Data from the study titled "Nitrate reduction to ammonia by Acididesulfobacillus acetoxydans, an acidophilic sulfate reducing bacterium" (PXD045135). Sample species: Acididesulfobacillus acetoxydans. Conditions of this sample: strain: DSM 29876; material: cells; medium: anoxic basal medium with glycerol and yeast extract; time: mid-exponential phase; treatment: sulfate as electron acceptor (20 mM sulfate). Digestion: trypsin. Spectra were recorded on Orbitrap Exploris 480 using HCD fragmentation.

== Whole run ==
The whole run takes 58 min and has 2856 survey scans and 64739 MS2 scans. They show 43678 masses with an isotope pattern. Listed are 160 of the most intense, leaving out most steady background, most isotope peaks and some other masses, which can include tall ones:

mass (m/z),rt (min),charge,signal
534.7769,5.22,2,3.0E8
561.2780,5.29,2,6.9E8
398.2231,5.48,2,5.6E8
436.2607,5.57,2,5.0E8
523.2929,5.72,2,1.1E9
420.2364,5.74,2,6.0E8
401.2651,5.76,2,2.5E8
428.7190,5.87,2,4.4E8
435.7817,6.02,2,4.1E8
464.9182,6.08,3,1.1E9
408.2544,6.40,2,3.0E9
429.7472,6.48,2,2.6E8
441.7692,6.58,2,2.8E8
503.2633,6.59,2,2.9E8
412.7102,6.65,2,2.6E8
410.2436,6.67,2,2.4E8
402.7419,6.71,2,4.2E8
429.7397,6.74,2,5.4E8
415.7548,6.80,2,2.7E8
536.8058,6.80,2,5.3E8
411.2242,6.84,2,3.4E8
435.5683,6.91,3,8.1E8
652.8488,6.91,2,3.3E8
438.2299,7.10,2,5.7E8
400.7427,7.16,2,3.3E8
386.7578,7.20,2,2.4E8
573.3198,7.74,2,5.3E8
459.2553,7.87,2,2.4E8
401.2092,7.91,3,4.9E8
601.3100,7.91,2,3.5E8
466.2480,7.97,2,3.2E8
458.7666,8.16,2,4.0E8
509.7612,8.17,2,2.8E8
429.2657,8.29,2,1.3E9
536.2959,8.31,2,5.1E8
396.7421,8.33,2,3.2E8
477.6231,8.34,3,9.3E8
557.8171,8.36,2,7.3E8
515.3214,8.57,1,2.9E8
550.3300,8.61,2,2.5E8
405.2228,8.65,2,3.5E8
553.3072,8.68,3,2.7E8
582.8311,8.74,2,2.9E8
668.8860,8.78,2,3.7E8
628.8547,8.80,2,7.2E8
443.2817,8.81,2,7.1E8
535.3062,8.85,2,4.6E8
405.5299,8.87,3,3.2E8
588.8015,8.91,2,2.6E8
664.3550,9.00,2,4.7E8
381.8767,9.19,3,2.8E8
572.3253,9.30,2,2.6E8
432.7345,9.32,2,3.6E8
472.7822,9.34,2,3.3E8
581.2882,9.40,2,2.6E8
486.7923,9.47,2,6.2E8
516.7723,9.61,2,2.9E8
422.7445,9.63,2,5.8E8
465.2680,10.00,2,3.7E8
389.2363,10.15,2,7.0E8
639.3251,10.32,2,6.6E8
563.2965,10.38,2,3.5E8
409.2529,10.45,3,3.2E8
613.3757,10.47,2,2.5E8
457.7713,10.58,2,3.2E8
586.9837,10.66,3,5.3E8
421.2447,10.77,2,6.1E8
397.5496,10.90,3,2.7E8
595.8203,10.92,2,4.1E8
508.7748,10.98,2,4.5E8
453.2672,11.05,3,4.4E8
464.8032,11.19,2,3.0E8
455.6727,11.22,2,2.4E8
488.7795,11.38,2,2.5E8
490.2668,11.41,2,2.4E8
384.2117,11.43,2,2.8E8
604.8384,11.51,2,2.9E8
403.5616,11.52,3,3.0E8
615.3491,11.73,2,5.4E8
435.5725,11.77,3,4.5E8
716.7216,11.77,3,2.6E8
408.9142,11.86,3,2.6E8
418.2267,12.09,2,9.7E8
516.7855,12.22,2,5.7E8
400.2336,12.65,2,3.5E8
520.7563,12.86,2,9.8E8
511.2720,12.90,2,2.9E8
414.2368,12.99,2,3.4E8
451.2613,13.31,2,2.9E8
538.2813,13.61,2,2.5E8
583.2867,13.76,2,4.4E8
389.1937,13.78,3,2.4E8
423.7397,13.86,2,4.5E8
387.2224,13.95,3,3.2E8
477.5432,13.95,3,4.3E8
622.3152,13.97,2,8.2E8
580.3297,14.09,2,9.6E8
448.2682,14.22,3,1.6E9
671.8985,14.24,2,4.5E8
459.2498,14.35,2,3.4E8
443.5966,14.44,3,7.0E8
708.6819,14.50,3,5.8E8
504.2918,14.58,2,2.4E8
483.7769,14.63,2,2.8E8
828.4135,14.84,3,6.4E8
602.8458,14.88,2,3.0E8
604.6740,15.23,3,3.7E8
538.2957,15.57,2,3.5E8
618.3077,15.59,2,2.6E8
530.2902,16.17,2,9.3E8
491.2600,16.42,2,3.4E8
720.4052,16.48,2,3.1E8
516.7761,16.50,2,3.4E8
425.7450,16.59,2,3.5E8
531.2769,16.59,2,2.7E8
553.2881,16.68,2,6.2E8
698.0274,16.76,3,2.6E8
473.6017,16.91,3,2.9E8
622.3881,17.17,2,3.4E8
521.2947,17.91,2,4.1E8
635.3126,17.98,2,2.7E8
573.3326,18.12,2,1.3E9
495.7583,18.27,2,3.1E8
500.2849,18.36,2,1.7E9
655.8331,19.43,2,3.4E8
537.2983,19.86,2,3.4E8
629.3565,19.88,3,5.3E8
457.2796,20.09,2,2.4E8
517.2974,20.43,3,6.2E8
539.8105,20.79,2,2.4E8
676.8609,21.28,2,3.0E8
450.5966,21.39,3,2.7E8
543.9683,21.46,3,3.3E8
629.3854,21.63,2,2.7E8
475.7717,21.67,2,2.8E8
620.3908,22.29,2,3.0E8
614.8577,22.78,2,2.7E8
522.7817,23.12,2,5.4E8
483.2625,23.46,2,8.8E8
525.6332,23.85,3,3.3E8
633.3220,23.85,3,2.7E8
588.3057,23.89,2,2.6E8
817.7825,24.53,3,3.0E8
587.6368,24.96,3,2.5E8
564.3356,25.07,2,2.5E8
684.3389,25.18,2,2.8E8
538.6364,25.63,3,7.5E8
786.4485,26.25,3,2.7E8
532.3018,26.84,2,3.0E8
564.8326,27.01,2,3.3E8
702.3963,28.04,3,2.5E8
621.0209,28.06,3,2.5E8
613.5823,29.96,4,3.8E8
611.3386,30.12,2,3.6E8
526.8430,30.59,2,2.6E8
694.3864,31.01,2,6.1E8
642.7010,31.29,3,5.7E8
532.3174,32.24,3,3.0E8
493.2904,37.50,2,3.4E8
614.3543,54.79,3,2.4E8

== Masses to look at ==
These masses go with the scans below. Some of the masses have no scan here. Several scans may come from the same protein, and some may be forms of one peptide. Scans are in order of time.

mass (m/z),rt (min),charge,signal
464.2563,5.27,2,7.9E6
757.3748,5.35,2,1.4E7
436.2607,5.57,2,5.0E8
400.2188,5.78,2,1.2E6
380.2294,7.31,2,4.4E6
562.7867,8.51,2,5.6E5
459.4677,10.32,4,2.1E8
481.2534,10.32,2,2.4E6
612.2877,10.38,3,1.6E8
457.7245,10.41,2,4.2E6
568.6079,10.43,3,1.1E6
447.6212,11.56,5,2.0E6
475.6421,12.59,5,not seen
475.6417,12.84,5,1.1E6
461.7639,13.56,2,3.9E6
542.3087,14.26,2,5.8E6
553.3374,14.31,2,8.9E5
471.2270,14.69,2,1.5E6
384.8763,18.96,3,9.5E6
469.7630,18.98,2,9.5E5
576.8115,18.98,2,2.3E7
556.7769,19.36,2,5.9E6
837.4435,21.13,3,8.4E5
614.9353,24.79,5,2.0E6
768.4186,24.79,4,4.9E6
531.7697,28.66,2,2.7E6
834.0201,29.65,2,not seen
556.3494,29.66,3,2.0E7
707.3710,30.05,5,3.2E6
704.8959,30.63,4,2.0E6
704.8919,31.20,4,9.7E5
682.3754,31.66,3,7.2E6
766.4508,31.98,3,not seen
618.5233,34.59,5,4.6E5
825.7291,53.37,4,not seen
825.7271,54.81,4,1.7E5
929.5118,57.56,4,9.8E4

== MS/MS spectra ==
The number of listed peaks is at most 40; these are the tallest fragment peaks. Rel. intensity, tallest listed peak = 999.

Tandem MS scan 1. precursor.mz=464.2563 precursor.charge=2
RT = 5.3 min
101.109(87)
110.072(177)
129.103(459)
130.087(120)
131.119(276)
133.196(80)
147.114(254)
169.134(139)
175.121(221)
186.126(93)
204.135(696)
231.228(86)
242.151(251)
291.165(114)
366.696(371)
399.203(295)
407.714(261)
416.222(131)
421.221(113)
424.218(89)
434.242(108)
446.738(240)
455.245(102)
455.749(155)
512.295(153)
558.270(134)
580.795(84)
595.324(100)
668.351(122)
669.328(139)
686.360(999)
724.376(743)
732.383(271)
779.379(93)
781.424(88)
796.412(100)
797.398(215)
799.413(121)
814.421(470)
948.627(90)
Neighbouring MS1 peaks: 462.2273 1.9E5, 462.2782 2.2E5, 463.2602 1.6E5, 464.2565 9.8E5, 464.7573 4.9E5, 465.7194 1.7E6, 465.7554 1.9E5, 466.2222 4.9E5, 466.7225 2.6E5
Annotation: 147.11: y1+, 204.14: y2+, 686.36: y6+, 814.42: y7+, 407.71: y7++, 242.15: b2+, 512.30: b4+, 724.38: b6+, 129.10: y1-H2O+, 130.09: y1-NH3+, 186.13: y2-H2O+, 668.35: y6-H2O+, 796.41: y7-H2O+, 797.40: y7-NH3+, 399.20: y7-NH3++, 101.11: imm(K)
Peptide matches:
1. LQNRPDGK (prob. 0.99)
Protein: Formate--tetrahydrofolate ligase (fhs, A0A8S0VVP6)

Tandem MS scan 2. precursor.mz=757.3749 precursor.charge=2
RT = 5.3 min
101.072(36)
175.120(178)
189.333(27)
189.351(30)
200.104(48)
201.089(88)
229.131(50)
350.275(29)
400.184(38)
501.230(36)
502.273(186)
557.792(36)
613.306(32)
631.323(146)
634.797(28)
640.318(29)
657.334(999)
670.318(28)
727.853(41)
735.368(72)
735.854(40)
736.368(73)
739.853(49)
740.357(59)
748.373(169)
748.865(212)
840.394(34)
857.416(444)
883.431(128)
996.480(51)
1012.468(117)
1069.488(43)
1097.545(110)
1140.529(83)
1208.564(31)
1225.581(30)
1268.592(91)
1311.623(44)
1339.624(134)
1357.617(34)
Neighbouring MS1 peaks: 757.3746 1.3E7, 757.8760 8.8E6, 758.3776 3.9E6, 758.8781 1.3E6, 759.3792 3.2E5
Annotation: 175.12: y1+, 502.27: y5+, 631.32: y6+, 857.42: y8+, 557.79: y10++, 201.09: b2+, 400.18: b4+, 501.23: b5+, 657.33: b6+, 883.43: b8+, 1012.47: b9+, 1069.49: b10+, 1140.53: b11+, 1268.59: b12+, 634.80: b12++, 1339.62: b13+, 670.32: b13++, 229.13: y2-NH3+, 613.31: y6-H2O+, 840.39: y8-NH3+, 996.48: y9-NH3+, 1097.55: y10-NH3+, 1225.58: y11-NH3+, 640.32: b6-NH3+, 736.37: b7-H2O+, 748.37: parent-H2O++, 748.87: parent-NH3++, 200.10: internal-AQ, 101.07: imm(Q)
Peptide matches:
1. AEAQTRPEEGAQAR (prob. 0.99)
Protein: Cysteine--tRNA ligase (cysS, A0A8S0WEF5)

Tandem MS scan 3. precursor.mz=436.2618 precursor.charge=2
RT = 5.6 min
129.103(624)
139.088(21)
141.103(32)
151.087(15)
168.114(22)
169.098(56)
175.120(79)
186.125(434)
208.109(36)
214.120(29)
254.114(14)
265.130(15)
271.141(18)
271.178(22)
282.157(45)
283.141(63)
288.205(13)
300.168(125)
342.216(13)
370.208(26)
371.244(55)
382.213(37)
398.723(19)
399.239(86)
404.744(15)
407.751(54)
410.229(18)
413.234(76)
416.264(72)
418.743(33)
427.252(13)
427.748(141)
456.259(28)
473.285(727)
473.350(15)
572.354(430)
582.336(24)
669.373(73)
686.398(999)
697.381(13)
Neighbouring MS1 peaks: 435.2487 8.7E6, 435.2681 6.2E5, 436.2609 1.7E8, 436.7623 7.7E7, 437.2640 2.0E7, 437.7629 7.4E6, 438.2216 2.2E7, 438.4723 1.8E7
Annotation: 175.12: y1+, 288.21: y2+, 416.26: y4+, 473.29: y5+, 572.35: y6+, 686.40: y7+, 407.75: y8++, 186.13: b2+, 300.17: b3+, 399.24: b4+, 456.26: b5+, 271.18: y2-NH3+, 342.22: y3-NH3+, 669.37: y7-NH3+, 168.11: b2-H2O+, 169.10: b2-NH3+, 282.16: b3-H2O+, 283.14: b3-NH3+, 382.21: b4-NH3+, 371.24: a4+, 427.25: parent-H2O++, 427.75: parent-NH3++, 214.12: internal-NV, 271.14: internal-NVG
Peptide matches:
1. GKNVGGAIR (prob. 0.99)
Protein: Formate--tetrahydrofolate ligase (fhs, A0A8S0VVP6)

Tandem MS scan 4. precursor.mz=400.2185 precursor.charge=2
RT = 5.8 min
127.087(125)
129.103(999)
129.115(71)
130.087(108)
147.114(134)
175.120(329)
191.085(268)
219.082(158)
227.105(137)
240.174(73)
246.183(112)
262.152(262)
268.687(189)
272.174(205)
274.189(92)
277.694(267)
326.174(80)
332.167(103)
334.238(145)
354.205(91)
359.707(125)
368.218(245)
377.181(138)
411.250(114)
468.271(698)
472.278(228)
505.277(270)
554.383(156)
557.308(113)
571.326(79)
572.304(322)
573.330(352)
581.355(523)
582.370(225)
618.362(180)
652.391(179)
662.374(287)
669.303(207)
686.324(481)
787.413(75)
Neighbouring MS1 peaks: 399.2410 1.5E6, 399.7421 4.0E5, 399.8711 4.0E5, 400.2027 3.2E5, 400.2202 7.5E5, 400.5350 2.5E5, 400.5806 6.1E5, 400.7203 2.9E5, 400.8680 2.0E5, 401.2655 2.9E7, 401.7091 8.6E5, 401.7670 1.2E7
Annotation: 175.12: y1+, 274.19: y2+, 411.25: y3+, 468.27: y4+, 581.36: y5+, 652.39: y6+, 219.08: b2+, 332.17: b3+, 191.09: a2+, 368.22: parent-CH4SO++, 129.12: imm(R)
Peptide matches:
1. M[Oxidation]AIGHVR (prob. 0.99)
Protein: Amidophosphoribosyltransferase (purF, A0A8S0X4Q0)

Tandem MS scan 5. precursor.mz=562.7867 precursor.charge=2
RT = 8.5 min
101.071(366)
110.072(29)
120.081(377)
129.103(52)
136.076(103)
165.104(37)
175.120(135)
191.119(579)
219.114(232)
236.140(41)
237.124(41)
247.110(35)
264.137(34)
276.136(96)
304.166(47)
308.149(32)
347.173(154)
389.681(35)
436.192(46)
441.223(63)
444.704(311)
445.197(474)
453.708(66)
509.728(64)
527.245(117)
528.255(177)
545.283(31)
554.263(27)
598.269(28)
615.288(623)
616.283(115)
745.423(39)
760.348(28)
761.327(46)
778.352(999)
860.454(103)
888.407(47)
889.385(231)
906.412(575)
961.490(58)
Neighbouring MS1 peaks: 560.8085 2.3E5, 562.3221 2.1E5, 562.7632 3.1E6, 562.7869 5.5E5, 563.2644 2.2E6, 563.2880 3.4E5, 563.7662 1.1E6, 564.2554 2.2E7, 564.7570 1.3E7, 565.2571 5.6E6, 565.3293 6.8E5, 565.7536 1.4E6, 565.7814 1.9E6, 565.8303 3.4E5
Annotation: 175.12: y1+, 745.42: y6+, 860.45: y7+, 961.49: y8+, 247.11: b2-H2O+, 237.12: a2+, 554.26: parent-NH3++, 136.08: imm(Y)
Peptide matches:
1. YTDEELAKR (prob. 0.70)
Protein: Formate--tetrahydrofolate ligase (fhs, A0A8S0VVP6), if the peptide is right

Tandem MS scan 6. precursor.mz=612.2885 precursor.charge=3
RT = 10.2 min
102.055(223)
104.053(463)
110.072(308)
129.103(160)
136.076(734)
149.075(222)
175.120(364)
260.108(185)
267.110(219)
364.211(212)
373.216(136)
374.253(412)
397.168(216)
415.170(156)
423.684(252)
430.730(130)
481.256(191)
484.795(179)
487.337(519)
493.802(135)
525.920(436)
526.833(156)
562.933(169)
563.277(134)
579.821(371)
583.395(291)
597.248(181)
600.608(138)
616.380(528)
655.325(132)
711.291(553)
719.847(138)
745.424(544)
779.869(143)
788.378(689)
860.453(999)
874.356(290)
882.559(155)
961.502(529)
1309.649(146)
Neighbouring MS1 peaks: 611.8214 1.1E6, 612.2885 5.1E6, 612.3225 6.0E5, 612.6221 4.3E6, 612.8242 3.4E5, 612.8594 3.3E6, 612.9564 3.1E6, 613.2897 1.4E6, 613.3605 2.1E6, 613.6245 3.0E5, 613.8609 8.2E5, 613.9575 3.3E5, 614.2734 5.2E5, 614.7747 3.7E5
Annotation: 175.12: y1+, 374.25: y3+, 487.34: y4+, 616.38: y5+, 745.42: y6+, 373.22: y6++, 860.45: y7+, 430.73: y7++, 961.50: y8+, 481.26: y8++, 1309.65: y11+, 655.33: y11++, 719.85: y12++, 788.38: y13++, 525.92: y13+++, 260.11: b2+, 397.17: b3+, 597.25: b5+, 711.29: b6+, 874.36: b7+, 364.21: y6-H2O++, 779.87: y13-NH3++, 267.11: internal-HE, 102.06: imm(E), 104.05: imm(M), 110.07: imm(H), 136.08: imm(Y)
Peptide matches:
1. MQHEANYTDEELAKR (prob. 0.99)
Protein: Formate--tetrahydrofolate ligase (fhs, A0A8S0VVP6)

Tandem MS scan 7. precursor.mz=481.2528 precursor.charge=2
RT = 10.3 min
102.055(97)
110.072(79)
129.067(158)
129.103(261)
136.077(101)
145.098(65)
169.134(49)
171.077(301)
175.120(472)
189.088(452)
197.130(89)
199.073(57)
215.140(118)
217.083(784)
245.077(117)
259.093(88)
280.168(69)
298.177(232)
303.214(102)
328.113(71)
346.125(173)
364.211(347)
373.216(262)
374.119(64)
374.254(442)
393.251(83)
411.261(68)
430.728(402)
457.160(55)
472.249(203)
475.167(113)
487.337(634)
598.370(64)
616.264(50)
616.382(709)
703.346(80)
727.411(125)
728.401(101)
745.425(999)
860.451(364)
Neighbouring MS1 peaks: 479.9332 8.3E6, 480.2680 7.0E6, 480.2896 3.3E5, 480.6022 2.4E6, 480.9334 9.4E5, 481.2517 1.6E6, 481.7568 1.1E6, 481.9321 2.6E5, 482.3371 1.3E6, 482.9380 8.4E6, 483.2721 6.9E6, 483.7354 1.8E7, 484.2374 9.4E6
Relative to scan 6, this peptide measures about 873.35 Da lighter. Recurring here: that scan's y1+, y3+, y4+, y5+, y6+, y6++, y7+ and y7++.
Annotation: 175.12: y1+, 303.21: y2+, 374.25: y3+, 487.34: y4+, 616.38: y5+, 745.43: y6+, 373.22: y6++, 860.45: y7+, 430.73: y7++, 217.08: b2+, 346.13: b3+, 475.17: b4+, 598.37: y5-H2O+, 727.41: y6-H2O+, 728.40: y6-NH3+, 364.21: y6-H2O++, 199.07: b2-H2O+, 328.11: b3-H2O+, 457.16: b4-H2O+, 189.09: a2+, 472.25: parent-H2O++, 245.08: internal-DE, 259.09: internal-EE, 374.12: internal-DEE, 102.06: imm(E)
Peptide matches:
1. TDEELAKR (prob. 0.99)
Protein: Formate--tetrahydrofolate ligase (fhs, A0A8S0VVP6)

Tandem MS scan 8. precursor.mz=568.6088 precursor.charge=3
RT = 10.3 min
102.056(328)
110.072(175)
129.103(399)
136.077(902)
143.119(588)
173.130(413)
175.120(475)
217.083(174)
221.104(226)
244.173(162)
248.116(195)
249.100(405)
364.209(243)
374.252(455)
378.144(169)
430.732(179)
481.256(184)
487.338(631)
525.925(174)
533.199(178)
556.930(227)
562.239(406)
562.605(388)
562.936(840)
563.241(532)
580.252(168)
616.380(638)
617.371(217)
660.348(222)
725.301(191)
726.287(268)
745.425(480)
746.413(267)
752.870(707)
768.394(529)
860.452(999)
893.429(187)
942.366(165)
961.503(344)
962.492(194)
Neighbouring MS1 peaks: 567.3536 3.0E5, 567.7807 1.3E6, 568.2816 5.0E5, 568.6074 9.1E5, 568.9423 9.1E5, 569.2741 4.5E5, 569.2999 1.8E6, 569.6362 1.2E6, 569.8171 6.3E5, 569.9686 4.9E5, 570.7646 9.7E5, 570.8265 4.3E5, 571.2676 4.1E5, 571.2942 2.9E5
Against scan 6, this peptide measures about 131.04 Da lighter. The peaks in common include that scan's y4+, y5+, y6+, y7+, y7++, y8+, y8++ and y13+++. Moved by the same mass: scan 6's b6+ to 580.25 (b5+ here).
Annotation: 175.12: y1+, 374.25: y3+, 487.34: y4+, 244.17: y4++, 616.38: y5+, 745.43: y6+, 860.45: y7+, 430.73: y7++, 961.50: y8+, 481.26: y8++, 525.93: y13+++, 580.25: b5+, 364.21: y6-H2O++, 248.12: b2-H2O+, 249.10: b2-NH3+, 378.14: b3-NH3+, 562.24: b5-H2O+, 725.30: b6-H2O+, 726.29: b6-NH3+, 942.37: b8-NH3+, 562.61: parent-H2O+++, 562.94: parent-NH3+++, 217.08: internal-TD, 102.06: imm(E), 110.07: imm(H), 136.08: imm(Y)
Peptide matches:
1. QHEANYTDEELAKR (prob. 0.99)
Protein: Formate--tetrahydrofolate ligase (fhs, A0A8S0VVP6)

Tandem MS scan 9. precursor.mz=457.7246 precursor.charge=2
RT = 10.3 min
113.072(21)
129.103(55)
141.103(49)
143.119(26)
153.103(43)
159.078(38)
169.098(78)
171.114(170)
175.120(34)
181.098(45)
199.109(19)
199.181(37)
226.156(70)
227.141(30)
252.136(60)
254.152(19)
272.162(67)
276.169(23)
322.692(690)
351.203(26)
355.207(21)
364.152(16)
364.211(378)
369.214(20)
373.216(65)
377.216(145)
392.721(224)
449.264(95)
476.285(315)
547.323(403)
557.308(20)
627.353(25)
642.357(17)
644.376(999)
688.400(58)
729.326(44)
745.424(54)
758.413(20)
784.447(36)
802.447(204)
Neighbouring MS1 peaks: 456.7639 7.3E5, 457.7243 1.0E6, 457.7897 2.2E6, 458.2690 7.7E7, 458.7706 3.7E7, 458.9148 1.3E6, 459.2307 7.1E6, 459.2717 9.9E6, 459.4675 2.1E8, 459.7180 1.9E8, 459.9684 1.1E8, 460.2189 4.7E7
Annotation: 175.12: y1+, 729.33: y5+, 169.10: b2-NH3+
Peptide matches:
1. GKYDFER (prob. 0.90)
Protein: Amidophosphoribosyltransferase (purF, A0A8S0X4Q0)
Likely co-fragmented peptide: LGTPAVTTR, 2+, precursor 458.27. Ions: 171.11: b2+, 272.16: b3+, 276.17: y2+, 369.21: b4+, 377.22: y3+, 476.29: y4+, 547.32: y5+, 644.38: y6+, 745.42: y7+, 802.45: y8+

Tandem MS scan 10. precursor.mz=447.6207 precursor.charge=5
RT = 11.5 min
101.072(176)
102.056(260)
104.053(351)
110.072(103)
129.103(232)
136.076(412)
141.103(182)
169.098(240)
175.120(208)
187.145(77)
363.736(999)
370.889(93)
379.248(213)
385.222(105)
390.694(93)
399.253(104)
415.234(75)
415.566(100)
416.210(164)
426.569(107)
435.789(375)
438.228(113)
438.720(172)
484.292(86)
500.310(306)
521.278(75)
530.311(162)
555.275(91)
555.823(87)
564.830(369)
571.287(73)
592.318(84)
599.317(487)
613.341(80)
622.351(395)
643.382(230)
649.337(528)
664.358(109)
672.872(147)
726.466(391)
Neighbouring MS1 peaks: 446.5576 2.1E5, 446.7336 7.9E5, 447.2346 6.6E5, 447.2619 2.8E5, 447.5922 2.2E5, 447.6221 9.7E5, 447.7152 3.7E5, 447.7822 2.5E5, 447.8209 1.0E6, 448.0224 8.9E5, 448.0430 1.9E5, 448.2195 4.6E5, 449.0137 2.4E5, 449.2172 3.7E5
Annotation: 175.12: y1+, 379.25: y6++, 435.79: y7++, 500.31: y8++, 564.83: y9++, 622.35: y10++, 415.23: y10+++, 672.87: y11++, 385.22: y3-NH3+, 555.82: y9-H2O++, 613.34: y10-H2O++, 664.36: y11-NH3++, 399.25: internal-KRN, 101.07: imm(Q), 102.06: imm(E), 104.05: imm(M), 110.07: imm(H), 136.08: imm(Y), 415.57: y10+++ 13C
Peptide matches:
1. M[Oxidation]QHEANYTDEELAKRNLR (prob. 0.90)
Protein: Formate--tetrahydrofolate ligase (fhs, A0A8S0VVP6)

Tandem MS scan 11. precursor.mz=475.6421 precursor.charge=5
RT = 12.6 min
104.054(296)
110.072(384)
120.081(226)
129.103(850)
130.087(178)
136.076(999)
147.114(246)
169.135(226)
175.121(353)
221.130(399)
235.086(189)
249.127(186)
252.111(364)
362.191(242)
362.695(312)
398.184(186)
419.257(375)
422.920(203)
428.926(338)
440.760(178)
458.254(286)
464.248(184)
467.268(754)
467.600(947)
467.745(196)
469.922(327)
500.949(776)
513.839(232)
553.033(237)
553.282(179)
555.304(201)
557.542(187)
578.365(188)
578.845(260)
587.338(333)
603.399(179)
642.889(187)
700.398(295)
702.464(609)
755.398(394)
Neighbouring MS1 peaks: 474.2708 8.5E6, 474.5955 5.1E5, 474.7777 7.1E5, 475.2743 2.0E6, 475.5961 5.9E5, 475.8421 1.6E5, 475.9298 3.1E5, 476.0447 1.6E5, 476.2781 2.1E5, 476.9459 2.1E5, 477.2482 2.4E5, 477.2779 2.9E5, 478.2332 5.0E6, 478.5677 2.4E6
Relative to scan 6, the neutral mass is about 539.33 Da heavier. Recurring here: that scan's y1+. Shifted by that mass, divided by the ion's charge: scan 6's y6++ to 642.89 (y10++ here), y7++ to 700.40 (y11++ here).
Annotation: 175.12: y1+, 513.84: y8++, 578.37: y9++, 642.89: y10++, 428.93: y10+++, 700.40: y11++, 467.27: y11+++, 500.95: y12+++, 555.30: y13+++, 104.05: imm(M), 110.07: imm(H), 136.08: imm(Y), 467.60: y11+++ 13C
Peptide matches:
1. MQHEANYTDEELAKRNLRR (prob. 0.90)
Protein: Formate--tetrahydrofolate ligase (fhs, A0A8S0VVP6)

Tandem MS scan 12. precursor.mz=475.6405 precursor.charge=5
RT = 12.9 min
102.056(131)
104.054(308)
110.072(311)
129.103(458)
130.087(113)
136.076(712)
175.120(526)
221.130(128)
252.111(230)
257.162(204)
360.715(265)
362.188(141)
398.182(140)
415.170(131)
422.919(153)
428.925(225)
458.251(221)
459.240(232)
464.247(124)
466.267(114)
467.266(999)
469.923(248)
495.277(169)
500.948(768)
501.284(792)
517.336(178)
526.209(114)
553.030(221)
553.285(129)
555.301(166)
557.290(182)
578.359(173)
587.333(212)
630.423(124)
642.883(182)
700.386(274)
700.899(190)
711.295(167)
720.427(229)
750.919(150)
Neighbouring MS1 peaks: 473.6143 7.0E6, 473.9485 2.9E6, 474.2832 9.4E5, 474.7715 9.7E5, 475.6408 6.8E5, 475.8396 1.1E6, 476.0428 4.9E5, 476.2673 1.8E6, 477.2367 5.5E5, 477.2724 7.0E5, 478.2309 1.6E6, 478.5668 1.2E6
Same precursor as scan 11 and at about the same time. Recurring here: that scan's y1+, y9++, y10++, y10+++, y11+++, y12+++ and y13+++.
Annotation: 175.12: y1+, 578.36: y9++, 642.88: y10++, 428.93: y10+++, 467.27: y11+++, 750.92: y12++, 500.95: y12+++, 555.30: y13+++, 526.21: b4+, 711.30: b6+, 102.06: imm(E), 104.05: imm(M), 110.07: imm(H), 136.08: imm(Y), 501.28: y12+++ 13C
Peptide matches:
1. MQHEANYTDEELAKRNLRR (prob. 0.90)
Protein: Formate--tetrahydrofolate ligase (fhs, A0A8S0VVP6)

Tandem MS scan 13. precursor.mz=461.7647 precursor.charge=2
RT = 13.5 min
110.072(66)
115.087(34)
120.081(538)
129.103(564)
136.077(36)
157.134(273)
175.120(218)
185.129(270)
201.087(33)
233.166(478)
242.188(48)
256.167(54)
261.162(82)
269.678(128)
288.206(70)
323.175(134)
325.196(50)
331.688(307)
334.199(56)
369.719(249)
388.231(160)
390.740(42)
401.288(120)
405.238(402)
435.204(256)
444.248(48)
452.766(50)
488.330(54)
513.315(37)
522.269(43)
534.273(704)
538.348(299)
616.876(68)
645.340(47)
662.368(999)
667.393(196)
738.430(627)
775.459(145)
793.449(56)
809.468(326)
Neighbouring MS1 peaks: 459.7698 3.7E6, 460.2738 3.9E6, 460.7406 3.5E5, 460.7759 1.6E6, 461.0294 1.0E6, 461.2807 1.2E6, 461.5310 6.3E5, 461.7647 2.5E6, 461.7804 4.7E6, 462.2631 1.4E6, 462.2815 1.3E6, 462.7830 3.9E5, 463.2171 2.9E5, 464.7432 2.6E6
Annotation: 175.12: y1+, 435.20: y3+, 534.27: y4+, 662.37: y5+, 331.69: y5++, 775.46: y6+, 388.23: y6++, 261.16: b2+, 488.33: b4+, 645.34: y5-NH3+, 323.18: y5-NH3++, 233.17: a2+, 242.19: internal-LK, 120.08: imm(F)
Peptide matches:
1. FLKVMER (prob. 0.99)
Protein: Formate--tetrahydrofolate ligase (fhs, A0A8S0VVP6)

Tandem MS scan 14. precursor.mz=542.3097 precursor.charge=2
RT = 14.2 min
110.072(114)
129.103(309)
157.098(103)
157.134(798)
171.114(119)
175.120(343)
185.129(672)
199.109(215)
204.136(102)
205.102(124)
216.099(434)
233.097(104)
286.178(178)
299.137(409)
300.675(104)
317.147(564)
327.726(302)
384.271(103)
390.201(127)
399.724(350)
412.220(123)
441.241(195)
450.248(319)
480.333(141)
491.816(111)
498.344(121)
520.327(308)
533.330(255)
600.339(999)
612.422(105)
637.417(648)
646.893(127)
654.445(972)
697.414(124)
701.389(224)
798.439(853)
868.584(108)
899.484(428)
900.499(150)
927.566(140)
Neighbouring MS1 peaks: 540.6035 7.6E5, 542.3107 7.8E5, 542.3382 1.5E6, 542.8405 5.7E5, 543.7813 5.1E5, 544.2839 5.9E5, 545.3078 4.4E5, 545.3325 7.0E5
Annotation: 204.14: y2+, 390.20: y4+, 600.34: y6+, 300.68: y6++, 701.39: y7+, 798.44: y8+, 399.72: y8++, 899.48: y9+, 450.25: y9++, 185.13: b2+, 286.18: b3+, 129.10: y1-H2O+, 441.24: y9-H2O++, 157.13: a2+, 171.11: internal-LG, 199.11: internal-TP
Peptide matches:
1. AITPTPLGEGK (prob. 0.99)
Protein: Formate--tetrahydrofolate ligase (fhs, A0A8S0VVP6)

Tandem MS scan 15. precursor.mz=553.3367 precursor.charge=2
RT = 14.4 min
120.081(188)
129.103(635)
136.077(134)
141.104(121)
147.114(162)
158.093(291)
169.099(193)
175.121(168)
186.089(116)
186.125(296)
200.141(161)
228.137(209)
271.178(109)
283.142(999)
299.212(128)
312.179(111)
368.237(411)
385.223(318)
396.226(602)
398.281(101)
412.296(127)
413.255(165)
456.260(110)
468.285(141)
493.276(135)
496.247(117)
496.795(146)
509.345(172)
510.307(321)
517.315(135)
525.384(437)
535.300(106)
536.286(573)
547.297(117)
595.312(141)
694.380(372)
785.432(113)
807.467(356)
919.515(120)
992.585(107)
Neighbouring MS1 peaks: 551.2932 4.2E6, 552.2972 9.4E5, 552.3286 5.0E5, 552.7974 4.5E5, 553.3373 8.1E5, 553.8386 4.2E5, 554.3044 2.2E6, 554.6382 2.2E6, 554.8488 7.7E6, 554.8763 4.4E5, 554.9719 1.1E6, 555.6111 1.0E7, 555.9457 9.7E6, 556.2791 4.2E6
Annotation: 147.11: y1+, 496.25: y4+, 595.31: y5+, 694.38: y6+, 807.47: y7+, 468.29: y8++, 992.59: y9+, 496.80: y9++, 299.21: b3+, 412.30: b4+, 129.10: y1-H2O+, 398.28: internal-GKIV, 136.08: imm(Y)
Peptide matches:
1. IGKIVVAYDK (prob. 0.99)
Protein: Formate--tetrahydrofolate ligase (fhs, A0A8S0VVP6)

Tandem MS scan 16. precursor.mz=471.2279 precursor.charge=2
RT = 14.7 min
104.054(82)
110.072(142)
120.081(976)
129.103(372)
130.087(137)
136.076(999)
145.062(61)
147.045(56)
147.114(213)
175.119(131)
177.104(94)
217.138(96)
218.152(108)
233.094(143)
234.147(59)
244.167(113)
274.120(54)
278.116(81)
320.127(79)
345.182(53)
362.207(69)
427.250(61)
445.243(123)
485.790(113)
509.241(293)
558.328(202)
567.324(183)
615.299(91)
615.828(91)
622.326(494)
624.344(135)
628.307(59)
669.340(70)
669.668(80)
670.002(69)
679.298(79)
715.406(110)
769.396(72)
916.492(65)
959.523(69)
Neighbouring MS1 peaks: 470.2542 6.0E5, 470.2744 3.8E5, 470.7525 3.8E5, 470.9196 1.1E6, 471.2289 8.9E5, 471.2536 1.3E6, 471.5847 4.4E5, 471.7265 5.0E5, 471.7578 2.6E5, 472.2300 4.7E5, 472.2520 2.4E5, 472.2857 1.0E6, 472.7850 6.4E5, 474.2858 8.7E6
Annotation: 147.11: y1+, 234.15: y2+, 362.21: y3+, 509.24: y4+, 622.33: y5+, 769.40: y6+, 320.13: b3+, 129.10: y1-H2O+, 130.09: y1-NH3+, 345.18: y3-NH3+, 445.24: y4-CH4SO+, 558.33: y5-CH4SO+, 145.06: a2+, 104.05: imm(M), 120.08: imm(F)
Peptide matches:
1. DGFLM[Oxidation]QSK (prob. 0.99)
Protein: Formate--tetrahydrofolate ligase (fhs, A0A8S0VVP6)

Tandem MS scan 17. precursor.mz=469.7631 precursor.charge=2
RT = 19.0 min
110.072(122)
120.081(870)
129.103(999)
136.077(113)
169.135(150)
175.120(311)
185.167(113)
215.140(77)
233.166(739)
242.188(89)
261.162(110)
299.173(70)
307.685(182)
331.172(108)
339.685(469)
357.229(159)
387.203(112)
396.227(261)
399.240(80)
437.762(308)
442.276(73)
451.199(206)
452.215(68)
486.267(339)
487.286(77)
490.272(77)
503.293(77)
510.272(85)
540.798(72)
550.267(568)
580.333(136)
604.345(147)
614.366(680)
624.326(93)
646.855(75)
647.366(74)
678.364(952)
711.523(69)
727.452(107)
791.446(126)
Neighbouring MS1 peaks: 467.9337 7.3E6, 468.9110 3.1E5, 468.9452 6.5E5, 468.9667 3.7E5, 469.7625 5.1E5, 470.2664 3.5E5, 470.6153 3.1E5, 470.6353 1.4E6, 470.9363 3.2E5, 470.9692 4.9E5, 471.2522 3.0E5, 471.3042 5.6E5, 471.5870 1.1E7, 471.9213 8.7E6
Against scan 13, this peptide measures about 16.00 Da heavier. Recurring here: that scan's b2+ and y1+. Shifted by that mass, divided by the ion's charge: that scan's y3+ to 451.20, y4+ to 550.27, y5+ to 678.36, y5++ to 339.69, y6+ to 791.45.
Annotation: 175.12: y1+, 451.20: y3+, 550.27: y4+, 678.36: y5+, 339.69: y5++, 791.45: y6+, 396.23: y6++, 261.16: b2+, 387.20: y3-CH4SO+, 486.27: y4-CH4SO+, 614.37: y5-CH4SO+, 307.69: y5-CH4SO++, 331.17: y5-NH3++, 727.45: y6-CH4SO+, 233.17: a2+, 437.76: parent-CH4SO++, 242.19: internal-LK, 120.08: imm(F)
Peptide matches:
1. FLKVM[Oxidation]ER (prob. 0.99)
Protein: Formate--tetrahydrofolate ligase (fhs, A0A8S0VVP6)

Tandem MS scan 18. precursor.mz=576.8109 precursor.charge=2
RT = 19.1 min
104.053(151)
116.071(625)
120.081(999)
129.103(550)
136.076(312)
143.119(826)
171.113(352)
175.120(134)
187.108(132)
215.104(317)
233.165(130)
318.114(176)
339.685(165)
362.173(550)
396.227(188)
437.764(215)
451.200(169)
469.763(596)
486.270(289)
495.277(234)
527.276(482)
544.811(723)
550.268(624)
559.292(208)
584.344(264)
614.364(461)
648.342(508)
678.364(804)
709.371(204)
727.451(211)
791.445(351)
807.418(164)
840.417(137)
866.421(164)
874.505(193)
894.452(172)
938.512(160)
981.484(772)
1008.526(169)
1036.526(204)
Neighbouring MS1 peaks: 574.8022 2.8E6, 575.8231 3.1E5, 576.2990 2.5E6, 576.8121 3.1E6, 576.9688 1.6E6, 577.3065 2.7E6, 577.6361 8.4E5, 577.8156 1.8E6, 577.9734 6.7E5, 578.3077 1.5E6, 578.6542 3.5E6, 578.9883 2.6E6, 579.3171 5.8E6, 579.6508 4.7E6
Against scan 17, this peptide measures about 214.10 Da heavier. The two peak together, so the shorter may have broken off the longer in the ion source. Shared peaks include scan 17's y1+, y3+, y4+, y5+, y5++, y6+ and y6++.
Annotation: 175.12: y1+, 451.20: y3+, 550.27: y4+, 678.36: y5+, 339.69: y5++, 791.45: y6+, 396.23: y6++, 938.51: y7+, 469.76: y7++, 527.28: y8++, 215.10: b2+, 362.17: b3+, 486.27: y4-CH4SO+, 614.36: y5-CH4SO+, 727.45: y6-CH4SO+, 437.76: y7-CH4SO++, 1036.53: y8-NH3+, 495.28: y8-CH4SO++, 187.11: a2+, 544.81: parent-CH4SO++, 104.05: imm(M), 120.08: imm(F)
Peptide matches:
1. VDFLKVM[Oxidation]ER (prob. 0.99)
Protein: Formate--tetrahydrofolate ligase (fhs, A0A8S0VVP6)

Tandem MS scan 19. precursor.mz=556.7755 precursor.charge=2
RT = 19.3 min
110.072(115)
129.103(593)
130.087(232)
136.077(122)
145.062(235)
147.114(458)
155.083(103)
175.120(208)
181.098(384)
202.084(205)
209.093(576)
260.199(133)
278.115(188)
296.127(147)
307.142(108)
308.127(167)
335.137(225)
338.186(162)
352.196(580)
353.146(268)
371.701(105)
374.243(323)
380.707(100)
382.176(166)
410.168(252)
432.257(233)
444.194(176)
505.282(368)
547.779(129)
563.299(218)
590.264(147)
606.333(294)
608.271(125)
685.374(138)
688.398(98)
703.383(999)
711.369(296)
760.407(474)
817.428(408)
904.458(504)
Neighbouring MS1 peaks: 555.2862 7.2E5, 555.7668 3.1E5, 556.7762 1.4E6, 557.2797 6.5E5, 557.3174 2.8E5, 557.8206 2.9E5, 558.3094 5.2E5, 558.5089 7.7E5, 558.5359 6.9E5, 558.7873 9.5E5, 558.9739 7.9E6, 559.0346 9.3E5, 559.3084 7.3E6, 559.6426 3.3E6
Annotation: 147.11: y1+, 260.20: y2+, 374.24: y3+, 505.28: y4+, 606.33: y5+, 703.38: y6+, 352.20: y6++, 760.41: y7+, 380.71: y7++, 817.43: y8+, 904.46: y9+, 209.09: b2+, 296.13: b3+, 353.15: b4+, 410.17: b5+, 608.27: b7+, 129.10: y1-H2O+, 130.09: y1-NH3+, 685.37: y6-H2O+, 371.70: y7-H2O++, 278.12: b3-H2O+, 335.14: b4-H2O+, 590.26: b7-H2O+, 181.10: a2+, 382.18: a5+, 547.78: parent-H2O++, 145.06: internal-SG, 155.08: internal-GP, 202.08: internal-SGG, 444.19: internal-PTMN
Peptide matches:
1. [Gln->pyro-Glu]-QPSGGPTMNIK (prob. 0.99)
Protein: Formate--tetrahydrofolate ligase (fhs, A0A8S0VVP6)

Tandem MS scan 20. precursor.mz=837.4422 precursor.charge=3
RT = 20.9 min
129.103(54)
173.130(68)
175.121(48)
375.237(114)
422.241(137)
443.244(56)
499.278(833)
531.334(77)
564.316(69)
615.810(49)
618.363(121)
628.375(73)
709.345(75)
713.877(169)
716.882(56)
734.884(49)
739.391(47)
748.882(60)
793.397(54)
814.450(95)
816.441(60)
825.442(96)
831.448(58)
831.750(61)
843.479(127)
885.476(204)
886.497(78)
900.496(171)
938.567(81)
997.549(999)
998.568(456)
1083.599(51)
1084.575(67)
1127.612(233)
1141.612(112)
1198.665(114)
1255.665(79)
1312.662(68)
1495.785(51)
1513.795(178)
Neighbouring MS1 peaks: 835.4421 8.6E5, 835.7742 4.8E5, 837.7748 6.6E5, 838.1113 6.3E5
Annotation: 175.12: y1+, 375.24: y3+, 531.33: y5+, 618.36: y6+, 843.48: y8+, 422.24: y8++, 900.50: y9+, 997.55: y10+, 499.28: y10++, 1084.58: y11+, 1141.61: y12+, 1312.66: y14+, 628.38: b6+, 814.45: b8+, 885.48: b9+, 443.24: b9++, 998.57: b10+, 1127.61: b11+, 564.32: b11++, 1198.67: b12+, 1255.67: b13+, 713.88: b15++, 1513.80: b16+, 825.44: y8-H2O+, 1495.79: b16-H2O+, 748.88: b16-NH3++, 831.45: parent-H2O+++, 831.75: parent-NH3+++
Peptide matches:
1. TSVRLAGEALEAGNGSPGPQSGVVTR (prob. 0.99)
Protein: Cysteine--tRNA ligase (cysS, A0A8S0WEF5)

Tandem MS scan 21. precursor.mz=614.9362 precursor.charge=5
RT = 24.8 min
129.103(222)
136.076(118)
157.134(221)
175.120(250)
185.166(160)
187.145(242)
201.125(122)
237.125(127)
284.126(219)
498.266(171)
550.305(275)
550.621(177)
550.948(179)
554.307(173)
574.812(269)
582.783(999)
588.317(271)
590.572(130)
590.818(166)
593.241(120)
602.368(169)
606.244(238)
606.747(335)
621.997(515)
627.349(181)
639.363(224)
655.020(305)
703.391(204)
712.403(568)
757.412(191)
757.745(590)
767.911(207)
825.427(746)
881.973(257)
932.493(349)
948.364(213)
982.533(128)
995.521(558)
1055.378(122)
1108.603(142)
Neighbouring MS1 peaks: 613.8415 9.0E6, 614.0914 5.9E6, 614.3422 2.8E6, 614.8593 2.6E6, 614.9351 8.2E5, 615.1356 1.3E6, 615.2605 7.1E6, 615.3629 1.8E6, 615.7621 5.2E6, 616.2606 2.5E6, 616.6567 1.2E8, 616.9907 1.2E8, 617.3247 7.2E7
Annotation: 175.12: y1+, 554.31: y10++, 639.36: y12++, 703.39: y13++, 767.91: y14++, 825.43: y15++, 550.62: y15+++, 881.97: y16++, 588.32: y16+++, 932.49: y17++, 622.00: y17+++, 655.02: y18+++, 712.40: b6+, 995.52: b9+, 498.27: b9++, 1108.60: b10+, 982.53: b18++, 185.17: a2+, 201.13: internal-VT, 284.13: internal-EPG
Peptide matches:
1. LVRDVEPGEIVTIDEQGLHSRPGLTSPR (prob. 0.90)
Protein: Amidophosphoribosyltransferase (purF, A0A8S0X4Q0)

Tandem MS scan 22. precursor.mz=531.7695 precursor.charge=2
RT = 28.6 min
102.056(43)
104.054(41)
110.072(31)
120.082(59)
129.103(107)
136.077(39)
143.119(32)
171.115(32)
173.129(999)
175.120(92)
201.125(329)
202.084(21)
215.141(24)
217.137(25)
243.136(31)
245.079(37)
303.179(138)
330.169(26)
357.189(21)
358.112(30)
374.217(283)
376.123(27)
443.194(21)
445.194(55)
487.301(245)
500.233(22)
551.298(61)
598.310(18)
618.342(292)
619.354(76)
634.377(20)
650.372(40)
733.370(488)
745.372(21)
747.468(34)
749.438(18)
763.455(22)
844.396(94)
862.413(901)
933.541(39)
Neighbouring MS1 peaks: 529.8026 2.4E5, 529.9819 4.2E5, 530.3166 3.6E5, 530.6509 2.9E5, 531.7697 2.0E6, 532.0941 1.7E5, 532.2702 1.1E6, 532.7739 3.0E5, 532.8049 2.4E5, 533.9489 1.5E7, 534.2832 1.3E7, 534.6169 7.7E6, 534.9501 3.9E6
Annotation: 175.12: y1+, 303.18: y3+, 374.22: y4+, 487.30: y5+, 618.34: y6+, 733.37: y7+, 862.41: y8+, 201.13: b2+, 330.17: b3+, 445.19: b4+, 357.19: y4-NH3+, 844.40: y8-H2O+, 173.13: a2+, 215.14: internal-LE-CO, 243.14: internal-LE, 245.08: internal-ED, 358.11: internal-EDM-H2O, 376.12: internal-EDM, 102.06: imm(E), 104.05: imm(M)
Peptide matches:
1. SLEDMLAGAR (prob. 0.99)
Protein: Cysteine--tRNA ligase (cysS, A0A8S0WEF5)

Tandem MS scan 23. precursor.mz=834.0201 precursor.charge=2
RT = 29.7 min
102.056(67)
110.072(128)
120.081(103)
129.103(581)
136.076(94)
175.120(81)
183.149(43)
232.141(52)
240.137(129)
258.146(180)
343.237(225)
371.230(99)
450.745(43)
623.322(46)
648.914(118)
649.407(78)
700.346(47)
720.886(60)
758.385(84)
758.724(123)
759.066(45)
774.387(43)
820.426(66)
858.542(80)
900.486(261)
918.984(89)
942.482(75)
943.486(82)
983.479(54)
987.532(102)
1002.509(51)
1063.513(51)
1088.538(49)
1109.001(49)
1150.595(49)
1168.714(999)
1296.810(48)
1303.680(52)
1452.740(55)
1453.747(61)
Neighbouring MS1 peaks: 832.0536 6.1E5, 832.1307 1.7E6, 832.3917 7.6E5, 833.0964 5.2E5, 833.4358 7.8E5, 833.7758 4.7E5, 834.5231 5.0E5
Annotation: 175.12: y1+, 858.54: y8+, 1168.71: y11+, 1296.81: y12+, 648.91: y12++, 258.15: b3+, 371.23: b4+, 240.14: b3-H2O+, 343.24: a4+
Peptide matches:
1. LSGLKPNVSVLVATIR (prob. 0.90)
Protein: Formate--tetrahydrofolate ligase (fhs, A0A8S0VVP6)

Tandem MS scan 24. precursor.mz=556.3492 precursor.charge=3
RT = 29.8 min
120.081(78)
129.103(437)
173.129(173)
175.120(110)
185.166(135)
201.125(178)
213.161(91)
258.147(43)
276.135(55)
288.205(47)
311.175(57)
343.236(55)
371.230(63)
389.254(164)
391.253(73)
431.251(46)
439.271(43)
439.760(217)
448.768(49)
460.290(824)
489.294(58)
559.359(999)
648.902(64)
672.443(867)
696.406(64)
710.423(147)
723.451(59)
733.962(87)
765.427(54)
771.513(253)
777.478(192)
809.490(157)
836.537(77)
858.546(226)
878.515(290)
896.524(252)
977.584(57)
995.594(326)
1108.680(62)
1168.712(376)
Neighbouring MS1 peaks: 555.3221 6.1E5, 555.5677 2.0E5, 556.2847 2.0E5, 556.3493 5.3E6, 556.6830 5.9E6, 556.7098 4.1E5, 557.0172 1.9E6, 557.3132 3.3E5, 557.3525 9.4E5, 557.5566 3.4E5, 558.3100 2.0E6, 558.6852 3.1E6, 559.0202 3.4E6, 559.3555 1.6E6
Same neutral mass as scan 23, at another charge and at about the same time. The peaks in common include scan 23's b3+, b4+, y1+, y8+, y11+ and y12++.
Annotation: 175.12: y1+, 288.21: y2+, 389.25: y3+, 460.29: y4+, 559.36: y5+, 672.44: y6+, 771.51: y7+, 858.55: y8+, 1168.71: y11+, 648.90: y12++, 733.96: y14++, 777.48: y15++, 201.13: b2+, 258.15: b3+, 371.23: b4+, 710.42: b7+, 809.49: b8+, 896.52: b9+, 448.77: b9++, 995.59: b10+, 1108.68: b11+, 878.52: b9-H2O+, 439.76: b9-H2O++, 977.58: b10-H2O+, 489.29: b10-H2O++, 173.13: a2+, 343.24: a4+, 185.17: internal-VL-CO, 213.16: internal-VL, 311.18: internal-PNV, 439.27: internal-KPNV
Peptide matches:
1. LSGLKPNVSVLVATIR (prob. 0.99)
Protein: Formate--tetrahydrofolate ligase (fhs, A0A8S0VVP6)

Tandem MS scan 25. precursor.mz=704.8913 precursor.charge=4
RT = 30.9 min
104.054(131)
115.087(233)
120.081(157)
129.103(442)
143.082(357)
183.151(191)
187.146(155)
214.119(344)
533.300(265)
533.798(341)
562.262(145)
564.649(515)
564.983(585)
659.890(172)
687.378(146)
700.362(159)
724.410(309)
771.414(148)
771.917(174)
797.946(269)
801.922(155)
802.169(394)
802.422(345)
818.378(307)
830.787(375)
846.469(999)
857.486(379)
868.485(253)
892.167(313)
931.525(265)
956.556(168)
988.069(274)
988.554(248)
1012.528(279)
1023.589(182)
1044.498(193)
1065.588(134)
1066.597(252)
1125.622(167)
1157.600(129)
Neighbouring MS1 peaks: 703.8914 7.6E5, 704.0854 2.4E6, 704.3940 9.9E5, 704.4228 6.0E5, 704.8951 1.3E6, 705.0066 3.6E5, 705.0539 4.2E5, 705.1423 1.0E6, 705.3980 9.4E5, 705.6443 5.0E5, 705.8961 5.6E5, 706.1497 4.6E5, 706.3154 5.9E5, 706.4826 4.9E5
Annotation: 659.89: y11++, 724.41: y12++, 797.95: y13++, 846.47: y14++, 564.65: y14+++, 931.53: y16++, 988.07: y17++, 1023.59: y18++, 830.79: y22+++, 868.49: y23+++, 892.17: y24+++, 143.08: b2+, 214.12: b3+, 1012.53: b11+, 1125.62: b12+, 115.09: a2+, 120.08: imm(F), 564.98: y14+++ 13C
Peptide matches:
1. AAALGYSHALGIPFEEGLIKNRYIGR (prob. 0.90)
Protein: Amidophosphoribosyltransferase (purF, A0A8S0X4Q0)

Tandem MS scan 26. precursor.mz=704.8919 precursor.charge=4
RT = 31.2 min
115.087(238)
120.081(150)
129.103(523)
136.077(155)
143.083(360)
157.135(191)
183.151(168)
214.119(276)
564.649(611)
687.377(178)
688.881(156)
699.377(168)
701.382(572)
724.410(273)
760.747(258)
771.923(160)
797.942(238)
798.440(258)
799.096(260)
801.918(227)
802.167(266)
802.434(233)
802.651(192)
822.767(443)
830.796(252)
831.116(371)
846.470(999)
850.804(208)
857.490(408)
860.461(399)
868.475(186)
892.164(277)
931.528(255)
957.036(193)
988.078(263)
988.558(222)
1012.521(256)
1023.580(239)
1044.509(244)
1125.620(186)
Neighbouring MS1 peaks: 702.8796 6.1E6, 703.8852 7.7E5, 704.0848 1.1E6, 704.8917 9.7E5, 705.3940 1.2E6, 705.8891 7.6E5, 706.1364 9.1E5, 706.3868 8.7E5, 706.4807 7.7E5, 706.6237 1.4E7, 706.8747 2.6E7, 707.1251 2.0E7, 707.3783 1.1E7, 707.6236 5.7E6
Same precursor as scan 25 and at about the same time. Recurring here: scan 25's y14++, y14+++, y16++, y17++, y18++, y22+++, y23+++ and y24+++.
Annotation: 724.41: y12++, 797.94: y13++, 846.47: y14++, 564.65: y14+++, 931.53: y16++, 988.08: y17++, 1023.58: y18++, 830.80: y22+++, 868.48: y23+++, 892.16: y24+++, 143.08: b2+, 214.12: b3+, 1012.52: b11+, 1125.62: b12+, 115.09: a2+, 120.08: imm(F), 136.08: imm(Y), 798.44: y13++ 13C
Peptide matches:
1. AAALGYSHALGIPFEEGLIKNRYIGR (prob. 0.90)
Protein: Amidophosphoribosyltransferase (purF, A0A8S0X4Q0)

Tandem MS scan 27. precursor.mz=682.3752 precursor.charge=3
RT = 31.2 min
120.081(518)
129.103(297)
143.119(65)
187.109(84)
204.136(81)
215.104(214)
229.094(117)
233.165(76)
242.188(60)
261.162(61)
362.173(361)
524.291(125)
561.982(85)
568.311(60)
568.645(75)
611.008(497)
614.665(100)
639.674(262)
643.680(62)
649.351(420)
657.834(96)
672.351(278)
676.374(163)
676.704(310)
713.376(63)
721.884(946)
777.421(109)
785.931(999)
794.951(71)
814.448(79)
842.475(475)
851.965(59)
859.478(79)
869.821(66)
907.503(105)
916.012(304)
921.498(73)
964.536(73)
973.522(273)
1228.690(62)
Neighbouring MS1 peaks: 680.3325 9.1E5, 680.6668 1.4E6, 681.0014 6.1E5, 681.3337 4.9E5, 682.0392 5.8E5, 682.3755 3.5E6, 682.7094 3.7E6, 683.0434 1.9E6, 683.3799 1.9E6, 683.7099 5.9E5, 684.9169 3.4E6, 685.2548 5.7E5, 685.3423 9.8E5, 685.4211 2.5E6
Compared with scan 18, the neutral mass is about 892.50 Da heavier. Shared peaks include that scan's b2+ and b3+. Moved by the same mass, divided by the ion's charge: that scan's y5++ to 785.93 (y13++ here), y6++ to 842.48 (y14++ here), y7++ to 916.01 (y15++ here), y8++ to 973.52 (y16++ here).
Annotation: 204.14: y2+, 672.35: y11++, 721.88: y12++, 785.93: y13++, 842.48: y14++, 561.98: y14+++, 916.01: y15++, 611.01: y15+++, 973.52: y16++, 649.35: y16+++, 215.10: b2+, 362.17: b3+, 921.50: b15++, 129.10: y1-H2O+, 713.38: y12-NH3++, 777.42: y13-NH3++, 907.50: y15-NH3++, 187.11: a2+, 676.37: parent-H2O+++, 676.70: parent-NH3+++, 233.17: internal-FL-CO, 242.19: internal-LK, 261.16: internal-FL, 120.08: imm(F)
Peptide matches:
1. VDFLKVMERLQNRPDGK (prob. 0.90)
Protein: Formate--tetrahydrofolate ligase (fhs, A0A8S0VVP6)

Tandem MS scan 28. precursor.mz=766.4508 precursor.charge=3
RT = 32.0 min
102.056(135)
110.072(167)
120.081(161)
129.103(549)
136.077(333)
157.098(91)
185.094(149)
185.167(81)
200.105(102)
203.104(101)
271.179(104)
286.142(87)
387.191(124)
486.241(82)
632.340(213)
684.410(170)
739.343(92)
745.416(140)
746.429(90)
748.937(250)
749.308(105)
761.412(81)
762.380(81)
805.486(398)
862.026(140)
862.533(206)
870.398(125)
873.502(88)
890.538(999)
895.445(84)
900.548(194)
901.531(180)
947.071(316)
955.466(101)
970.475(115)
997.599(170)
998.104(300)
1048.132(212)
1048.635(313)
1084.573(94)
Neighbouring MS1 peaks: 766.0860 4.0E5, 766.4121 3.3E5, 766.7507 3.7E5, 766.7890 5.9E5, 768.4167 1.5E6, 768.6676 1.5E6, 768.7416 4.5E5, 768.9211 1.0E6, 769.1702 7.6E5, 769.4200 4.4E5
Annotation: 684.41: y14++, 748.94: y15++, 805.49: y16++, 862.03: y17++, 890.54: y18++, 947.07: y19++, 997.60: y20++, 1048.13: y21++, 203.10: b2+, 271.18: y2-NH3+, 185.09: b2-H2O+, 286.14: b3-H2O+, 387.19: b4-H2O+, 129.10: internal-VG-CO, 157.10: internal-VG, 102.06: imm(E), 862.53: y17++ 13C, 998.10: y20++ 13C, 1048.64: y21++ 13C
Peptide matches:
1. TTTTLGLIEGLAVRGKNVGGAIR (prob. 0.90)
Protein: Formate--tetrahydrofolate ligase (fhs, A0A8S0VVP6)

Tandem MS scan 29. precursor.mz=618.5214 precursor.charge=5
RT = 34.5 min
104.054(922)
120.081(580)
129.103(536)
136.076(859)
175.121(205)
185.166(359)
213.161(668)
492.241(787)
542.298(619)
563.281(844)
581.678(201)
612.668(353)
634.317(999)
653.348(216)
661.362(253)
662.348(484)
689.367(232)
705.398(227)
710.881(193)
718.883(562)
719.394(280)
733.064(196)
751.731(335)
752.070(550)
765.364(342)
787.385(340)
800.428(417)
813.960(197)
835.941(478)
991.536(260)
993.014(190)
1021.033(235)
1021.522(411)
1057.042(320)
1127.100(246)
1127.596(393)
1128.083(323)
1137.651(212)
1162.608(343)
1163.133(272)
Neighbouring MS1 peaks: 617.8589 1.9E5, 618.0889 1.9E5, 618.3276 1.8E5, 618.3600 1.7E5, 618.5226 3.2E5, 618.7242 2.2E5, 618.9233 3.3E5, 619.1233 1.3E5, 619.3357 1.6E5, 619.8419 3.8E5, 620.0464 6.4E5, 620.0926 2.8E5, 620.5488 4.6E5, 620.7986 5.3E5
Annotation: 175.12: y1+, 492.24: y3+, 563.28: y4+, 634.32: y5+, 765.36: y6+, 213.16: b2+, 661.36: b6+, 542.30: b15+++, 991.54: b18++, 1127.10: b21++, 751.73: b21+++, 1162.61: b22++, 185.17: a2+, 104.05: imm(M), 136.08: imm(Y), 752.07: b21+++ 13C, 1127.60: b21++ 13C
Peptide matches:
1. IVVAYDKTGKPITTHDLEVDGAMAAWMR (prob. 0.90)
Protein: Formate--tetrahydrofolate ligase (fhs, A0A8S0VVP6)

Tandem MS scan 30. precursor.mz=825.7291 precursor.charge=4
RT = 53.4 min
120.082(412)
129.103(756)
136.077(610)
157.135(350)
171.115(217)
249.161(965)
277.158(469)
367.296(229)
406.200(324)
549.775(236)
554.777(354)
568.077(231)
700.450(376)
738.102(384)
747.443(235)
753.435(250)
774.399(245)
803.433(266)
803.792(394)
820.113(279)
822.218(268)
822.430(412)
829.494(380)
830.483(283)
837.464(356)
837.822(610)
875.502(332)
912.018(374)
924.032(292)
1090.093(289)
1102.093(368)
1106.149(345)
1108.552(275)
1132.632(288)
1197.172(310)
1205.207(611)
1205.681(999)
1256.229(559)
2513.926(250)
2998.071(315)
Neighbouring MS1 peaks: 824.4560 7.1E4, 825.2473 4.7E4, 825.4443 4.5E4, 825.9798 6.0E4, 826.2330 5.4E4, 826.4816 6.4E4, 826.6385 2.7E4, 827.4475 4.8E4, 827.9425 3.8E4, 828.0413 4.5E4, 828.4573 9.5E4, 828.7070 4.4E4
Annotation: 700.45: y7+, 829.49: y8+, 1106.15: y22++, 1205.21: y24++, 803.79: y24+++, 837.46: y25+++, 277.16: b2+, 406.20: b3+, 129.10: y1-H2O+, 249.16: a2+, 136.08: imm(Y)
Peptide matches:
1. YIEVTAITPTPLGEGKTTTTLGLIEGLAVRGK (prob. 0.60)
Protein: Formate--tetrahydrofolate ligase (fhs, A0A8S0VVP6), if the peptide is right

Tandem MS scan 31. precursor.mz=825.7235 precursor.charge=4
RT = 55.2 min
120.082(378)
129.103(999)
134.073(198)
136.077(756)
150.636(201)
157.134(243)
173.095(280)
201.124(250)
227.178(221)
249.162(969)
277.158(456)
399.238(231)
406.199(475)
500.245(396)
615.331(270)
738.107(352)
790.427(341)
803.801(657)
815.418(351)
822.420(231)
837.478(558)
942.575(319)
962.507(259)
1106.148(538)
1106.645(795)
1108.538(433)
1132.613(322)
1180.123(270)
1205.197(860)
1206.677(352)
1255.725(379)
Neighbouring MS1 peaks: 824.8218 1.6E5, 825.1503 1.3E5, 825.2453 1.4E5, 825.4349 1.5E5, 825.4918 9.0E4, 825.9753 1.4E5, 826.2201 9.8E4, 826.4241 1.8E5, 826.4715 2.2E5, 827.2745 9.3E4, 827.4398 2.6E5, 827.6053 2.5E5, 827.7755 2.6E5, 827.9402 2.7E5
Annotation: 942.58: y9+, 1106.15: y22++, 1205.20: y24++, 803.80: y24+++, 1255.73: y25++, 837.48: y25+++, 277.16: b2+, 406.20: b3+, 790.43: b7+, 129.10: y1-H2O+, 249.16: a2+, 173.10: internal-TA, 201.12: internal-VT, 227.18: internal-LI, 136.08: imm(Y), 1106.65: y22++ 13C
Peptide matches:
1. YIEVTAITPTPLGEGKTTTTLGLIEGLAVRGK (prob. 0.60)
Protein: Formate--tetrahydrofolate ligase (fhs, A0A8S0VVP6), if the peptide is right

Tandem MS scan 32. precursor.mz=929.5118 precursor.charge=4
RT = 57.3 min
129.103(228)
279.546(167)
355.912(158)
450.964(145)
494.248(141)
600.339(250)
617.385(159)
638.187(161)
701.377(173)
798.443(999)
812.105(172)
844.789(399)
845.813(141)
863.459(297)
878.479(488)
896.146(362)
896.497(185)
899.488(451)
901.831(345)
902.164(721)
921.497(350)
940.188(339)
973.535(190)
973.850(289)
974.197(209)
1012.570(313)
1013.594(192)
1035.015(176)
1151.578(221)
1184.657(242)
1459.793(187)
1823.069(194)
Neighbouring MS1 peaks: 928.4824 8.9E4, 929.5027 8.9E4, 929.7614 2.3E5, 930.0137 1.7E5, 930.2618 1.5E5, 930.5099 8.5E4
Compared with scan 14, the neutral mass is about 2631.41 Da heavier. The peaks in common include that scan's y6+, y7+, y8+ and y9+.
Annotation: 600.34: y6+, 701.38: y7+, 798.44: y8+, 899.49: y9+, 1012.57: y10+, 1184.66: y12+, 921.50: b15++, 901.83: b23+++, 129.10: y1-H2O+, 902.16: b23+++ 13C
Peptide matches:
1. VDFLKVMERLQNRPDGKYIEVTAITPTPLGEGK (prob. 0.60)
Protein: Formate--tetrahydrofolate ligase (fhs, A0A8S0VVP6), if the peptide is right

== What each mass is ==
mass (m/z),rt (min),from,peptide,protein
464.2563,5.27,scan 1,LQNRPDGK,fhs
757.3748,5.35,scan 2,AEAQTRPEEGAQAR,cysS
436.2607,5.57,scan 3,GKNVGGAIR,fhs
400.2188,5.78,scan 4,M[Oxidation]AIGHVR,purF
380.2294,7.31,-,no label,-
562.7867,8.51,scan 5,YTDEELAKR (uncertain),"fhs, if the peptide is right"
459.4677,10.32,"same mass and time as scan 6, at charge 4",MQHEANYTDEELAKR,fhs
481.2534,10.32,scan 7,TDEELAKR,fhs
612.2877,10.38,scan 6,MQHEANYTDEELAKR,fhs
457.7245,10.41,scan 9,GKYDFER,purF
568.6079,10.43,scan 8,QHEANYTDEELAKR,fhs
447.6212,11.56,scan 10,M[Oxidation]QHEANYTDEELAKRNLR,fhs
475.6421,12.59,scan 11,MQHEANYTDEELAKRNLRR,fhs
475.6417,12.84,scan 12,MQHEANYTDEELAKRNLRR,fhs
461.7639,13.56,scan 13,FLKVMER,fhs
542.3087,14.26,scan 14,AITPTPLGEGK,fhs
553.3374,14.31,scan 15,IGKIVVAYDK,fhs
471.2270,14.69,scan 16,DGFLM[Oxidation]QSK,fhs
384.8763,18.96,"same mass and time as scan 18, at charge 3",VDFLKVM[Oxidation]ER,fhs
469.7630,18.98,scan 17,FLKVM[Oxidation]ER,fhs
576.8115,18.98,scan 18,VDFLKVM[Oxidation]ER,fhs
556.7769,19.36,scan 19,[Gln->pyro-Glu]-QPSGGPTMNIK,fhs
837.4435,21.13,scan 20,TSVRLAGEALEAGNGSPGPQSGVVTR,cysS
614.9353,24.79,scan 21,LVRDVEPGEIVTIDEQGLHSRPGLTSPR,purF
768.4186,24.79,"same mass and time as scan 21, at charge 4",LVRDVEPGEIVTIDEQGLHSRPGLTSPR,purF
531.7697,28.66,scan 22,SLEDMLAGAR,cysS
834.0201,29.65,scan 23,LSGLKPNVSVLVATIR,fhs
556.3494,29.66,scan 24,LSGLKPNVSVLVATIR,fhs
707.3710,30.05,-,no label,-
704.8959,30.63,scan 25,AAALGYSHALGIPFEEGLIKNRYIGR,purF
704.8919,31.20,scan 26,AAALGYSHALGIPFEEGLIKNRYIGR,purF
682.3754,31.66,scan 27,VDFLKVMERLQNRPDGK,fhs
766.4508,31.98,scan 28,TTTTLGLIEGLAVRGKNVGGAIR,fhs
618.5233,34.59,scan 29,IVVAYDKTGKPITTHDLEVDGAMAAWMR,fhs
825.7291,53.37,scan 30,YIEVTAITPTPLGEGKTTTTLGLIEGLAVRGK (uncertain),"fhs, if the peptide is right"
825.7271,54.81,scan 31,YIEVTAITPTPLGEGKTTTTLGLIEGLAVRGK (uncertain),"fhs, if the peptide is right"
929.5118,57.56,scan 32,VDFLKVMERLQNRPDGKYIEVTAITPTPLGEGK (uncertain),"fhs, if the peptide is right"

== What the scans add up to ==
- Scans 1, 3, 6, 7, 8, 10, 11, 12, 13, 14, 15, 16, 17, 18, 19, 23, 24, 27, 28 and 29: 17 peptides of Formate--tetrahydrofolate ligase (fhs, A0A8S0VVP6). These scans cover residues 47-63, 69-113, 156-174, 207-214, 240-270 and 338-353 of its 586 residues. Scans 5, 30, 31 and 32 may belong here too.
- Scans 2, 20 and 22: 3 peptides of Cysteine--tRNA ligase (cysS, A0A8S0WEF5). These scans cover residues 134-143 and 297-336 of its 503 residues.
- Scans 4, 9, 21, 25 and 26: 4 peptides of Amidophosphoribosyltransferase (purF, A0A8S0X4Q0). These scans cover residues 77-83, 215-242, 296-321 and 458-464 of its 467 residues.